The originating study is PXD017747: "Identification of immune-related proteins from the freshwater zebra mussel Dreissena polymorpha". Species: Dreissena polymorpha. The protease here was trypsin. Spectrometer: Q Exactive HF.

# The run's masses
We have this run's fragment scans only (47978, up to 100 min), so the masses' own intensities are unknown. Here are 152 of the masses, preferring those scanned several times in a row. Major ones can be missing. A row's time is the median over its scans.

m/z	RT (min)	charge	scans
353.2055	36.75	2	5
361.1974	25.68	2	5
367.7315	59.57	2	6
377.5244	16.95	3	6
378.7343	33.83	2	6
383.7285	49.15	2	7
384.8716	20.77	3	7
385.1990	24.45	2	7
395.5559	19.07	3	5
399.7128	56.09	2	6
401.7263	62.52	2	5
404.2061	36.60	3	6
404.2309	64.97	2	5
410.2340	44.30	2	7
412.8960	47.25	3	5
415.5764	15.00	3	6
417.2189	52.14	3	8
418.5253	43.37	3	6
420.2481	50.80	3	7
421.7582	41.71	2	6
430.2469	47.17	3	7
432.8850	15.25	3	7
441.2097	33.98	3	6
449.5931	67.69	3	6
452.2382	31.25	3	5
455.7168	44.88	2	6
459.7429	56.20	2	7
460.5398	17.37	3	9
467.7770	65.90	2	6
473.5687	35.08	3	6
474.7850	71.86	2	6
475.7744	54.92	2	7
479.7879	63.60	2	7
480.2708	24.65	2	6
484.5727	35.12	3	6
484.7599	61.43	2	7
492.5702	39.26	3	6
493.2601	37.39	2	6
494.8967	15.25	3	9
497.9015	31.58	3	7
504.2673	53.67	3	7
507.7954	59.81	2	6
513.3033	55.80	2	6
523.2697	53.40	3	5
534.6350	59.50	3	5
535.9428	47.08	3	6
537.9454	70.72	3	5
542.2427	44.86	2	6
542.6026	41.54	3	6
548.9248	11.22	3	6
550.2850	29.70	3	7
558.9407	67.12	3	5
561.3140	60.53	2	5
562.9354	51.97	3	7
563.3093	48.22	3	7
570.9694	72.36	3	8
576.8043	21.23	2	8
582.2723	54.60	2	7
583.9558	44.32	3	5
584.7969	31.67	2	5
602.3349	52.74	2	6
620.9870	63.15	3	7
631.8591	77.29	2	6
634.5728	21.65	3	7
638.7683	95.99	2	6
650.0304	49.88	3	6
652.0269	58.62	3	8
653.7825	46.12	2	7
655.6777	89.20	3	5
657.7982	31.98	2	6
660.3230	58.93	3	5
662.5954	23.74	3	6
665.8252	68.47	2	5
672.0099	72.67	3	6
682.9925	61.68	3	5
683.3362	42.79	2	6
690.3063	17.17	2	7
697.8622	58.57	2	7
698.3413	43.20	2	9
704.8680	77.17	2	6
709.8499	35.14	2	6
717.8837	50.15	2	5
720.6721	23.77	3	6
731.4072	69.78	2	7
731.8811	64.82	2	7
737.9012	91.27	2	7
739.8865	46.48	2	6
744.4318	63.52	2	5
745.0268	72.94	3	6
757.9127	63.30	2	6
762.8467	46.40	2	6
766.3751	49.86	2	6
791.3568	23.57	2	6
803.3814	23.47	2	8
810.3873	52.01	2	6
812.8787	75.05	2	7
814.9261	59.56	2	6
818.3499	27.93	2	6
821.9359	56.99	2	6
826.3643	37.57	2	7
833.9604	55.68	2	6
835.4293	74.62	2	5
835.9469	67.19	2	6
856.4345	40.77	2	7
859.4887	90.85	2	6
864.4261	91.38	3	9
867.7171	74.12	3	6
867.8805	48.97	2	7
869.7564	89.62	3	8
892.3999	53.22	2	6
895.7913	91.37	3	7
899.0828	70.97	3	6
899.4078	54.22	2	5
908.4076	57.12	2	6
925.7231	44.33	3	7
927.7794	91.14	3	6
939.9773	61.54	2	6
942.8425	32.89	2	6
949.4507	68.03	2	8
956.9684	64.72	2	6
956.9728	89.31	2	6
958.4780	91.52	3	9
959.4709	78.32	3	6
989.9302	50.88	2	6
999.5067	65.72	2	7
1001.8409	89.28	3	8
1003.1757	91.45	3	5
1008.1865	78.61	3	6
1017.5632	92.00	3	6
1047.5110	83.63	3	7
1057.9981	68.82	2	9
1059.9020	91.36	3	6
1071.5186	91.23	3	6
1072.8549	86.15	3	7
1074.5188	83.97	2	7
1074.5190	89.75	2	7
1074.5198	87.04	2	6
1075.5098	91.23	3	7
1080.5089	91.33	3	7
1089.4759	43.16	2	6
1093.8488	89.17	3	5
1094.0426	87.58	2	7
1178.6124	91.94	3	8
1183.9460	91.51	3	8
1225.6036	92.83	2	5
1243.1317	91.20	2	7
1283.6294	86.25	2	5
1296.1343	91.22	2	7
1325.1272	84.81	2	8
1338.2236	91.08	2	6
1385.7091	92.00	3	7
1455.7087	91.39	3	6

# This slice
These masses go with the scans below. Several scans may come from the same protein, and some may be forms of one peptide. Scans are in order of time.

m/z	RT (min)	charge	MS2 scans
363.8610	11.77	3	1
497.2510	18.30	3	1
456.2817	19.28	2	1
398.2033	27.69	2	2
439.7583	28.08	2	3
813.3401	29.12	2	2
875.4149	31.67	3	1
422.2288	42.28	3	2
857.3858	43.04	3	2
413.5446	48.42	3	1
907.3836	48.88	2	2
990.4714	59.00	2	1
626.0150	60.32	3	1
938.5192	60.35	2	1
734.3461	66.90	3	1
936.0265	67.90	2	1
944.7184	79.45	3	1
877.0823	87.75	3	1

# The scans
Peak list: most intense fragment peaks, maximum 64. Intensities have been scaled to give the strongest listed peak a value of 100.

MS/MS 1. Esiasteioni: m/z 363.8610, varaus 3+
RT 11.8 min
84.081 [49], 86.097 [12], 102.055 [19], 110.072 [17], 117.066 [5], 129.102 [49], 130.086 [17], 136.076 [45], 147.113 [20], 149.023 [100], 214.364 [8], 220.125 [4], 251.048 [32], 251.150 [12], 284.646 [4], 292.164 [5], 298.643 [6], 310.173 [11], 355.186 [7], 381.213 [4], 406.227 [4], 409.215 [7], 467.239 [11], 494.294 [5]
Interpreted peaks:
147.113	y1
310.173	y2
381.213	y3
494.294	y4
409.215	y7++
467.239	b5
298.643	b6++
355.186	b7++
129.102	y1-H2O
130.086	y1-NH3
292.164	y2-H2O
117.066	a2
84.081	imm K-NH3
86.097	imm L/I
102.055	imm E
110.072	imm H
136.076	imm Y
Candidate: SGKGHELAYK - 99%
From: Propionyl-CoA carboxylase alpha chain, mitochondrial (DPMN_138067, A0A9D4JEA1)

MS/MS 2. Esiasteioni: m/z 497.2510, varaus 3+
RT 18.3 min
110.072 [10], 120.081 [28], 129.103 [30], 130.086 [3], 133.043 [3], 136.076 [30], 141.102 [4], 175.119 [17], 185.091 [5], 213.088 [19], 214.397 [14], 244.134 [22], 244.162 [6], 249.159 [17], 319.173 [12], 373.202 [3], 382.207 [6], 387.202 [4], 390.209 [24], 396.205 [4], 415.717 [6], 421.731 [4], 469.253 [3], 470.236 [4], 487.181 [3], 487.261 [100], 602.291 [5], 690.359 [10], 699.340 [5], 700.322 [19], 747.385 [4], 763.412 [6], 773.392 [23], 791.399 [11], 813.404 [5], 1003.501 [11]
Interpreted peaks:
175.119	y1
319.173	y3
390.209	y4
487.261	y5
244.134	y5++
602.291	y6
699.340	y7
690.359	b5
791.399	b6
396.205	b6++
469.253	y5-H2O
470.236	y5-NH3
773.392	b6-H2O
387.202	b6-H2O++
763.412	a6
185.091	int. PD-CO
213.088	int. PD
120.081	imm F
Candidate: FKREETPDPAGSR - 99%
From: NADP-dependent oxidoreductase domain-containing protein (DPMN_070776, A0A9D4BVX2)

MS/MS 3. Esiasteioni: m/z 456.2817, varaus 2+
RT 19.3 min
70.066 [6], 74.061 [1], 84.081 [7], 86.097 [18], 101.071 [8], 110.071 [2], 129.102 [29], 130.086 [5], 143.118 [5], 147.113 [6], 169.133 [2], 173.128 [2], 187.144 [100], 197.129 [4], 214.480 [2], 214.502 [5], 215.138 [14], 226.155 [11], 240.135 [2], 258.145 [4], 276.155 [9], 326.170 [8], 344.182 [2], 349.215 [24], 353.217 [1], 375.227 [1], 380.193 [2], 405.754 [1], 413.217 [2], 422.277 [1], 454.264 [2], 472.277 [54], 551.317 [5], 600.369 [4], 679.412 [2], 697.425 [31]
Interpreted peaks:
147.113	y1
276.155	y2
375.227	y3
472.277	y4
600.369	y5
697.425	y6
349.215	y6++
405.754	y7++
215.138	b2
129.102	y1-H2O
130.086	y1-NH3
258.145	y2-H2O
454.264	y4-H2O
679.412	y6-H2O
197.129	b2-H2O
422.277	b4-H2O
74.061	a1
187.144	a2
226.155	int. PK
326.170	int. PVE
551.317	int. PKPVE
70.066	imm P
84.081	imm K-NH3
86.097	imm L/I
Candidate: TLPKPVEK - 99%
From: NTR domain-containing protein (DPMN_186243, A0A9D4I807)

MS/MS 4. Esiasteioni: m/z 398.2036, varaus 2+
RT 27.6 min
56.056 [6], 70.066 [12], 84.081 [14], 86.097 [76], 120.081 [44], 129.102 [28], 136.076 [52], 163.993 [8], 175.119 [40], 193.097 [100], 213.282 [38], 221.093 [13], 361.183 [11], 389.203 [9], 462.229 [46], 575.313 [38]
Interpreted peaks:
175.119	y1
361.183	y3
462.229	y4
575.313	y5
221.093	b2
193.097	a2
389.203	precursor-H2O++
86.097	imm L/I
136.076	imm Y
Candidate: GYLTGER - 98%
From: EGF-like domain-containing protein (DPMN_015741, A0A9D4NBK6)

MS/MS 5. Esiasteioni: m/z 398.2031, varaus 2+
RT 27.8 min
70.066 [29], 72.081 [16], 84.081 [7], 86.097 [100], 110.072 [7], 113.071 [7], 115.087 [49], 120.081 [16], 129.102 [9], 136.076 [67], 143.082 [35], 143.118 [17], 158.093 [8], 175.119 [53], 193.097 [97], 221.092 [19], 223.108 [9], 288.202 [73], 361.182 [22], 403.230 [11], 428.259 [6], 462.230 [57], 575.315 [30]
The same precursor as scan 4 and at about the same time. Recurring here: that scan's b2, y1, y3, y4 and y5.
Interpreted peaks:
175.119	y1
361.182	y3
462.230	y4
575.315	y5
221.092	b2
158.093	y1-NH3
223.108	y4-NH3++
193.097	a2
86.097	imm L/I
136.076	imm Y
Candidate: GYLTGER - 95%
From: EGF-like domain-containing protein (DPMN_015741, A0A9D4NBK6)

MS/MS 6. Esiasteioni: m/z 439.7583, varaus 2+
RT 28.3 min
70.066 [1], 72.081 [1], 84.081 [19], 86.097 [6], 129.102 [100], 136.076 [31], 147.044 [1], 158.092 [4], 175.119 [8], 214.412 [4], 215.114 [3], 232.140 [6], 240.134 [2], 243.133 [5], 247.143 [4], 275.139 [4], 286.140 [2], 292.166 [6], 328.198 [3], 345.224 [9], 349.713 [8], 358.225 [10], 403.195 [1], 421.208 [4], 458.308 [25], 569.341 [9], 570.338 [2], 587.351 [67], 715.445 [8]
Interpreted peaks:
175.119	y1
232.140	y2
345.224	y3
458.308	y4
587.351	y5
715.445	y6
358.225	y6++
292.166	b2
421.208	b3
158.092	y1-NH3
215.114	y2-NH3
328.198	y3-NH3
569.341	y5-H2O
349.713	y6-NH3++
275.139	b2-NH3
403.195	b3-H2O
243.133	int. EL
84.081	imm K-NH3
86.097	imm L/I
136.076	imm Y
Candidate: YKELLGR - 99%
From: NTR domain-containing protein (DPMN_186243, A0A9D4I807)

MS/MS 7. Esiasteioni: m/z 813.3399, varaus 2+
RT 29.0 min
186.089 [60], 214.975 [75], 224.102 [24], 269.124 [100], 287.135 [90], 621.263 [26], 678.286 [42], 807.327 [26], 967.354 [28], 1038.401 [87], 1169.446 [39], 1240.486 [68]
Interpreted peaks:
621.263	y5
678.286	y6
807.327	y7
967.354	y8
1038.401	y9
1169.446	y10
1240.486	y11
186.089	b2
287.135	b3
269.124	b3-H2O
Candidate: ANTVAMAC(cam)EGGEQC(cam)K - 99%
From: NTR domain-containing protein (DPMN_186243, A0A9D4I807)

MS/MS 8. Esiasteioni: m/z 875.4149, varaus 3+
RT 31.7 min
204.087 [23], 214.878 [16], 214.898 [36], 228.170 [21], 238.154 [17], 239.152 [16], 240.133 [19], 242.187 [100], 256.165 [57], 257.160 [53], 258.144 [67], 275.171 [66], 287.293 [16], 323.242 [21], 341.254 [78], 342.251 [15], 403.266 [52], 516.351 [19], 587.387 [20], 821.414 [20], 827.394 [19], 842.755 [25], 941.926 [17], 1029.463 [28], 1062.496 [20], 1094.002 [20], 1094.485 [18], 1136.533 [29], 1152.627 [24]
Interpreted peaks: none
Candidate: none found

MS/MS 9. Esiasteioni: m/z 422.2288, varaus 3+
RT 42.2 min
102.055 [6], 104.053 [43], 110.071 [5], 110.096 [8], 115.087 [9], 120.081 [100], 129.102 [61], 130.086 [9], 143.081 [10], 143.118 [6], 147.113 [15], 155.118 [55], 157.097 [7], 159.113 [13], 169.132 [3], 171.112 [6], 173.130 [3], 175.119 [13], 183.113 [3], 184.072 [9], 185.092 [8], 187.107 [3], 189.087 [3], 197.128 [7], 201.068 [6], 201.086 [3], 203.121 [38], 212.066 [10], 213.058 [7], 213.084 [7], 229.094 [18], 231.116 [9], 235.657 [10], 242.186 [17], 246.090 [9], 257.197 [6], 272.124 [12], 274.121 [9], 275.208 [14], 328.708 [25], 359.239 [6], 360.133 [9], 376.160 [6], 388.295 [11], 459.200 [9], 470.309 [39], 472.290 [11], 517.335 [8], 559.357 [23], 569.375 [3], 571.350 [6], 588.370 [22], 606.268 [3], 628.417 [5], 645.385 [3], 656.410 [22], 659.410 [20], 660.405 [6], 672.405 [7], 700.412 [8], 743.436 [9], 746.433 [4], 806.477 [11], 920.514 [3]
Interpreted peaks:
147.113	y1
275.208	y2
388.295	y3
517.335	y4
588.370	y5
659.410	y6
806.477	y7
920.514	y8
231.116	b2
459.200	b4
606.268	b5
129.102	y1-H2O
130.086	y1-NH3
257.197	y2-H2O
571.350	y5-NH3
203.121	a2
272.124	int. AAE
360.133	int. MNN
376.160	int. NNF
102.055	imm E
104.053	imm M
120.081	imm F
Candidate: VMNNFAAELKK - 99%
From: NTR domain-containing protein (DPMN_186243, A0A9D4I807)

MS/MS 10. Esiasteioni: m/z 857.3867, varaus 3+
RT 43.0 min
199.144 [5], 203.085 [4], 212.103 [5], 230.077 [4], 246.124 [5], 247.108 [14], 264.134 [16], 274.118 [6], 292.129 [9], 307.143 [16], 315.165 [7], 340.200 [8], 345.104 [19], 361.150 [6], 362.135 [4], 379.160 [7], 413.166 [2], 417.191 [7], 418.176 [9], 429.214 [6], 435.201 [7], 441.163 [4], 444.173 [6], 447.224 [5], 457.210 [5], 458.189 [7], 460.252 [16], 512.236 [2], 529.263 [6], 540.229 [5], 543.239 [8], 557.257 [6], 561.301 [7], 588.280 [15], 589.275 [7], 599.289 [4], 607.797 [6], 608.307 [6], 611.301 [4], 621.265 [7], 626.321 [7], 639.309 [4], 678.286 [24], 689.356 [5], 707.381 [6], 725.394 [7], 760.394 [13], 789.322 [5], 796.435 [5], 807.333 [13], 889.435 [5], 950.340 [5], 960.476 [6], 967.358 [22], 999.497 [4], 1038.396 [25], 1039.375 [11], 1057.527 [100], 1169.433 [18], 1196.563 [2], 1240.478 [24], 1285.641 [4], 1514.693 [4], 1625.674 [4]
Against scan 7, this peptide measures about 944.47 Da heavier. Recurring here: scan 7's y5, y6, y7, y8, y9, y10 and y11.
Interpreted peaks:
307.143	y2
435.201	y3
621.265	y5
678.286	y6
807.333	y7
967.358	y8
1038.396	y9
1169.433	y10
1240.478	y11
1625.674	y15
292.129	b2
379.160	b3
417.191	y3-H2O
418.176	y3-NH3
789.322	y7-H2O
950.340	y8-NH3
274.118	b2-H2O
361.150	b3-H2O
362.135	b3-NH3
588.280	b5-H2O
999.497	b9-NH3
607.797	b11-NH3++
264.134	a2
203.085	int. AM
212.103	int. NP
315.165	int. SIN
340.200	int. PNK
626.321	int. PNKANT
Candidate: QYSINPNKANTVAMAC(cam)EGGEQC(cam)K - 99%
From: NTR domain-containing protein (DPMN_186243, A0A9D4I807)

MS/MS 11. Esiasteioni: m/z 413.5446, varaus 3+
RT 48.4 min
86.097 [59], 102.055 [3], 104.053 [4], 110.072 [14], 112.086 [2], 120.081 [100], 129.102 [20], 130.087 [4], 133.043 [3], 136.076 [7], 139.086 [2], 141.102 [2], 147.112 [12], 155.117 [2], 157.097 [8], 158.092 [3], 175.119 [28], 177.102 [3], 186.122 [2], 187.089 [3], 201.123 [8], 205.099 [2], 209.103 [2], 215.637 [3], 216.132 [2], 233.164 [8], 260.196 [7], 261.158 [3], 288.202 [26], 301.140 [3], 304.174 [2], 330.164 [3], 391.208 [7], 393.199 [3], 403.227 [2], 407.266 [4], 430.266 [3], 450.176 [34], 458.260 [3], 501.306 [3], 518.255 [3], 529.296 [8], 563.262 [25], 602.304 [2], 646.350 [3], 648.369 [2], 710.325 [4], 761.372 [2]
Interpreted peaks: none
Candidate: unassigned

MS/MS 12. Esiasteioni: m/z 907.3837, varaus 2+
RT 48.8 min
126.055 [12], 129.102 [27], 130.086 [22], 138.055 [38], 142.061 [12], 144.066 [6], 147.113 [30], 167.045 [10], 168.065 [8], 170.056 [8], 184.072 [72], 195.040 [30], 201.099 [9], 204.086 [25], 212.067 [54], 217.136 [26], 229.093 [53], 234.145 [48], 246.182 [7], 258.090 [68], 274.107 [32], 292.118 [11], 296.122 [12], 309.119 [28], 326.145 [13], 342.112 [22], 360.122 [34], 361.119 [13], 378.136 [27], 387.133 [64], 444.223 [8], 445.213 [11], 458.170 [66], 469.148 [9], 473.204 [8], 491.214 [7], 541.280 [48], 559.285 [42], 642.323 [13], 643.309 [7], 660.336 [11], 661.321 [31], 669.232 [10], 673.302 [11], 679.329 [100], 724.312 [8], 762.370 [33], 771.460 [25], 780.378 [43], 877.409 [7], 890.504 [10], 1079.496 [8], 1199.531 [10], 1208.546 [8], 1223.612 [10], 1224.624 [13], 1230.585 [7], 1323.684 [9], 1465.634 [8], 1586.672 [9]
Interpreted peaks: none
Candidate: no peptide assigned

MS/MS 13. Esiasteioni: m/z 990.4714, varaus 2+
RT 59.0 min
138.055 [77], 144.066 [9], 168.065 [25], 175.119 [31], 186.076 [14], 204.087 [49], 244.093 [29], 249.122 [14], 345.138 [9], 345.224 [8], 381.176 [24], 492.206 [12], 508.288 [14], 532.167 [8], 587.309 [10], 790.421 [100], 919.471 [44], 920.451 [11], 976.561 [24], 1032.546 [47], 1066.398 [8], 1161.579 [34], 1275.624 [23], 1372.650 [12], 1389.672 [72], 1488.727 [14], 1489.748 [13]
Interpreted peaks:
175.119	y1
345.224	y3
508.288	y4
790.421	y7
919.471	y8
1032.546	y9
1161.579	y10
1275.624	y11
1389.672	y12
1488.727	y13
249.122	b2
492.206	b4
1372.650	y12-NH3
244.093	int. DQ
345.138	int. TDQ
Candidate: FTDQVNNELEGPQYAVR - 90%
From: ADP-ribosylation factor-binding protein GGA1 (DPMN_181574, A0A9D4DDT2)

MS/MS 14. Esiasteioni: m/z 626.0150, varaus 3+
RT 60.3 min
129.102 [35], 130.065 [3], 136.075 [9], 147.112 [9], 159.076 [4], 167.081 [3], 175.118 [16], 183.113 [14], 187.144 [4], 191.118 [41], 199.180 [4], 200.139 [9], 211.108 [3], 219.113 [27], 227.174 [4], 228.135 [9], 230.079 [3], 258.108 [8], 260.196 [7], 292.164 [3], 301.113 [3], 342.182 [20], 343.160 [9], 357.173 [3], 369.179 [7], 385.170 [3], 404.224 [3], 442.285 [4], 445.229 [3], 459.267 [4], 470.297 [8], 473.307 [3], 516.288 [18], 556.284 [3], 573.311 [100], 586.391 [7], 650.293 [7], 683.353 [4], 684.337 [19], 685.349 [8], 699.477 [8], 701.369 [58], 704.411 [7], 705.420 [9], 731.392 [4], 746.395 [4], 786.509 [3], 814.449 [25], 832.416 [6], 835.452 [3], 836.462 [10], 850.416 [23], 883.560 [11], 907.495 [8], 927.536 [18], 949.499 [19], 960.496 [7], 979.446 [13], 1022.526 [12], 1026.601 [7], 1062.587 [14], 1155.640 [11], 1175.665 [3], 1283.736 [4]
Interpreted peaks:
175.118	y1
459.267	y4
516.288	y5
573.311	y6
701.369	y7
814.449	y8
927.536	y9
1026.601	y10
1155.640	y11
1283.736	y12
219.113	b2
949.499	b9
1062.587	b10
1175.665	b11
556.284	y6-NH3
684.337	y7-NH3
832.416	b8-H2O
191.118	a2
159.076	int. AS
199.180	int. LL-CO
200.139	int. NI-CO
227.174	int. LL
228.135	int. NI
470.297	int. KEVL
Candidate: FASSTVKEVLLQGGGNIR - 99%
From: NTR domain-containing protein (DPMN_186243, A0A9D4I807)
Probably mixed in: YKPTDATTNPSLILAAAK/3 at m/z 625.68, with y1 147.112, b2 292.164, y5 473.307, y6 586.391, y7 699.477, y8 786.509, y9 883.560

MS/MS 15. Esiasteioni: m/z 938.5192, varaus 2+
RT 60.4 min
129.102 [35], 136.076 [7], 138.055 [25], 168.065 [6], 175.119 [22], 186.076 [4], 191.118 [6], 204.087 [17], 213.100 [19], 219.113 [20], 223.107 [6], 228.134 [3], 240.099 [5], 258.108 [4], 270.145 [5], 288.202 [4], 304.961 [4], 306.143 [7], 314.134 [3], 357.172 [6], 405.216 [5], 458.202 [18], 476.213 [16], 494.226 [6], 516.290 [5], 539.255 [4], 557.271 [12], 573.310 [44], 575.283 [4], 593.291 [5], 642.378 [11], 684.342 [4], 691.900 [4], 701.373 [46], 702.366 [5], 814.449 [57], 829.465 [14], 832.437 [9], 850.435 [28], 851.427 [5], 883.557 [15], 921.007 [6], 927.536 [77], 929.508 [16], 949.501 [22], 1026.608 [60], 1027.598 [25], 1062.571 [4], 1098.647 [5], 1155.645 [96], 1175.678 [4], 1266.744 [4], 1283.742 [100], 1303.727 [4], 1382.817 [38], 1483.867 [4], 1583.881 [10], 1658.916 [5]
Same neutral mass as scan 14, at another charge and at about the same time. The peaks in common include that scan's y5, y6, y7, y8, y9, y10, y11 and y12.
Interpreted peaks:
175.119	y1
288.202	y2
516.290	y5
573.310	y6
701.373	y7
814.449	y8
927.536	y9
1026.608	y10
1155.645	y11
1283.742	y12
642.378	y12++
1382.817	y13
691.900	y13++
1483.867	y14
829.465	y16++
219.113	b2
306.143	b3
494.226	b5
593.291	b6
850.435	b8
949.501	b9
1062.571	b10
1175.678	b11
1303.727	b12
684.342	y7-NH3
476.213	b5-H2O
575.283	b6-H2O
191.118	a2
929.508	precursor-H2O++
228.134	int. NI
Candidate: FASSTVKEVLLQGGGNIR - 99%
From: NTR domain-containing protein (DPMN_186243, A0A9D4I807)

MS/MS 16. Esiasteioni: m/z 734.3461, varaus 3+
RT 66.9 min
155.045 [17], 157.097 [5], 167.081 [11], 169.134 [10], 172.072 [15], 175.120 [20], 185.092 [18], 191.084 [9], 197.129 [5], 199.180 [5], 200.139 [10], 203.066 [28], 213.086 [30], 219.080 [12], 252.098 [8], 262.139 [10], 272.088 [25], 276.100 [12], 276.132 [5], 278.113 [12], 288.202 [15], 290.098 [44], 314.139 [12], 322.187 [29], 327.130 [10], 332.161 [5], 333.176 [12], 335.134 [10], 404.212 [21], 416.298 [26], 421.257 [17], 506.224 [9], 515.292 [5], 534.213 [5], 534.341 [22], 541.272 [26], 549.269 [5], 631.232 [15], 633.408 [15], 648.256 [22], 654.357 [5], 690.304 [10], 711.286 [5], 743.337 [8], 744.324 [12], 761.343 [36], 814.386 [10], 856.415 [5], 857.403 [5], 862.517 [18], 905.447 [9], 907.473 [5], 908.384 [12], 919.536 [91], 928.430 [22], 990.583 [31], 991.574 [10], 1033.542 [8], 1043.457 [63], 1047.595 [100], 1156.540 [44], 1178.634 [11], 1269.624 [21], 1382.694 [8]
Interpreted peaks:
262.139	y2
333.176	y3
404.212	y4
541.272	y5
654.357	y6
814.386	y7
928.430	y8
1043.457	y9
1156.540	y10
1269.624	y11
172.072	b2
155.045	b2-NH3
252.098	b3-NH3
322.187	int. LHA
327.130	int. NPD
335.134	int. GYN
Candidate: GNPDTGYNLLIDNC(cam)LHAADK - 99%
From: Uncharacterized protein (DPMN_083212, A0A9D4BI75)

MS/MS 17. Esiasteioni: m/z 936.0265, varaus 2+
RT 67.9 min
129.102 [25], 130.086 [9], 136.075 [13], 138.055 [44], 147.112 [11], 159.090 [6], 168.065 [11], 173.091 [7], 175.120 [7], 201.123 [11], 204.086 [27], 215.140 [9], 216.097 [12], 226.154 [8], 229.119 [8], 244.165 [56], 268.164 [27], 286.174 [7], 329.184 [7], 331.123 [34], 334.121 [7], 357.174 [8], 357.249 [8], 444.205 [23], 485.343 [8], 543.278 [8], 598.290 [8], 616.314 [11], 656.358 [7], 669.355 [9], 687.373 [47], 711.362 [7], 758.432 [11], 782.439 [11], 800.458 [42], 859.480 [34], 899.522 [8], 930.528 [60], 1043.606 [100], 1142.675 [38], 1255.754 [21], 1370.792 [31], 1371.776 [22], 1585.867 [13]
Interpreted peaks: none
Candidate: no peptide assigned

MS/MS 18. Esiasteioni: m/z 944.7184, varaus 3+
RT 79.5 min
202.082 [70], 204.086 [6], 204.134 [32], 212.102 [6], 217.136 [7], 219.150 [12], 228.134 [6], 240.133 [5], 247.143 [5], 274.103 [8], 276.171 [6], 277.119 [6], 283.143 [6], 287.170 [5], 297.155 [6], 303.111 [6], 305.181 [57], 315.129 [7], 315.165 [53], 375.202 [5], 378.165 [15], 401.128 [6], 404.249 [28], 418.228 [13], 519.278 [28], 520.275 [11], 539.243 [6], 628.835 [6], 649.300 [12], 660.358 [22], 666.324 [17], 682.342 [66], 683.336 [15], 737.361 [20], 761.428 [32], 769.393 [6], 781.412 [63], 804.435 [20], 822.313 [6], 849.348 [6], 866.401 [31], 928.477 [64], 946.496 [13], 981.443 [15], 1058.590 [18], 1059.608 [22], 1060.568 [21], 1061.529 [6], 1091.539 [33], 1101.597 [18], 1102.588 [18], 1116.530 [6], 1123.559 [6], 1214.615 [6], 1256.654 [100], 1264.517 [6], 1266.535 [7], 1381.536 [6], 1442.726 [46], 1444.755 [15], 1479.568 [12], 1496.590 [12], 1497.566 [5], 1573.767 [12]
Interpreted peaks: none
Candidate: not identified

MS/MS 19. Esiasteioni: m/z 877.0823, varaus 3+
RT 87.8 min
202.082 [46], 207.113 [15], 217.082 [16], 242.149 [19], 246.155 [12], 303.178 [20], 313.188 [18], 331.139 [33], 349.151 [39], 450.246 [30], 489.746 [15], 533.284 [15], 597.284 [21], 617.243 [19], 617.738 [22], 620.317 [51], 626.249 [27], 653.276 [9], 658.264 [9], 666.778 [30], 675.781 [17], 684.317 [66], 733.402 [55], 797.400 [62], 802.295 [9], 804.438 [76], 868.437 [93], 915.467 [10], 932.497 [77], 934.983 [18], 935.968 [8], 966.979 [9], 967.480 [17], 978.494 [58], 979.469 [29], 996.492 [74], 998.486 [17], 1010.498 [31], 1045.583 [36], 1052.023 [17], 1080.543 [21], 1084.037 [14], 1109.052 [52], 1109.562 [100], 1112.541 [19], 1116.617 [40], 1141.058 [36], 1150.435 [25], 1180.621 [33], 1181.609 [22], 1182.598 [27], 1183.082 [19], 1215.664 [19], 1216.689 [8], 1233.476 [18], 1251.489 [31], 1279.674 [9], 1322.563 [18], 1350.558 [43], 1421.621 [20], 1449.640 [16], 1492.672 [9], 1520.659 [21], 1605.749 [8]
Interpreted peaks: none
Candidate: none found

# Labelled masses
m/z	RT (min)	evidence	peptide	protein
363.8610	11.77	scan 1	SGKGHELAYK	Propionyl-CoA carboxylase alpha chain, mitochondrial (A0A9D4JEA1)
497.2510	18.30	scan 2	FKREETPDPAGSR	NADP-dependent oxidoreductase domain-containing protein (A0A9D4BVX2)
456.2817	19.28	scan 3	TLPKPVEK	NTR domain-containing protein (A0A9D4I807)
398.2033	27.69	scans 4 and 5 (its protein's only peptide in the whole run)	GYLTGER	EGF-like domain-containing protein (A0A9D4NBK6) (rests on one peptide)
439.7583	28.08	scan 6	YKELLGR	NTR domain-containing protein (A0A9D4I807)
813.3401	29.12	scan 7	ANTVAMAC(cam)EGGEQC(cam)K	NTR domain-containing protein (A0A9D4I807)
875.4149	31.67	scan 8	no label	-
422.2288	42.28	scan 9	VMNNFAAELKK	NTR domain-containing protein (A0A9D4I807)
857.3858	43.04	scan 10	QYSINPNKANTVAMAC(cam)EGGEQC(cam)K	NTR domain-containing protein (A0A9D4I807)
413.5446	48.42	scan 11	no label	-
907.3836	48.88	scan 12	no label	-
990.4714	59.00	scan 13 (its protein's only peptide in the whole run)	FTDQVNNELEGPQYAVR	ADP-ribosylation factor-binding protein GGA1 (A0A9D4DDT2) (rests on one peptide)
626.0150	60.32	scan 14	FASSTVKEVLLQGGGNIR	NTR domain-containing protein (A0A9D4I807)
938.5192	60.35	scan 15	FASSTVKEVLLQGGGNIR	NTR domain-containing protein (A0A9D4I807)
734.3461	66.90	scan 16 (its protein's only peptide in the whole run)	GNPDTGYNLLIDNC(cam)LHAADK	Uncharacterized protein (A0A9D4BI75) (rests on one peptide)
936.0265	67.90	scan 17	no label	-
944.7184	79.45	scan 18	no label	-
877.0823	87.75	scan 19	no label	-

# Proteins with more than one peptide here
- Scans 3, 6, 7, 9, 10, 14 and 15: 6 peptides of NTR domain-containing protein (DPMN_186243, A0A9D4I807). These scans cover residues 91-113, 145-152, 184-201 and 250-267 of its 273 residues.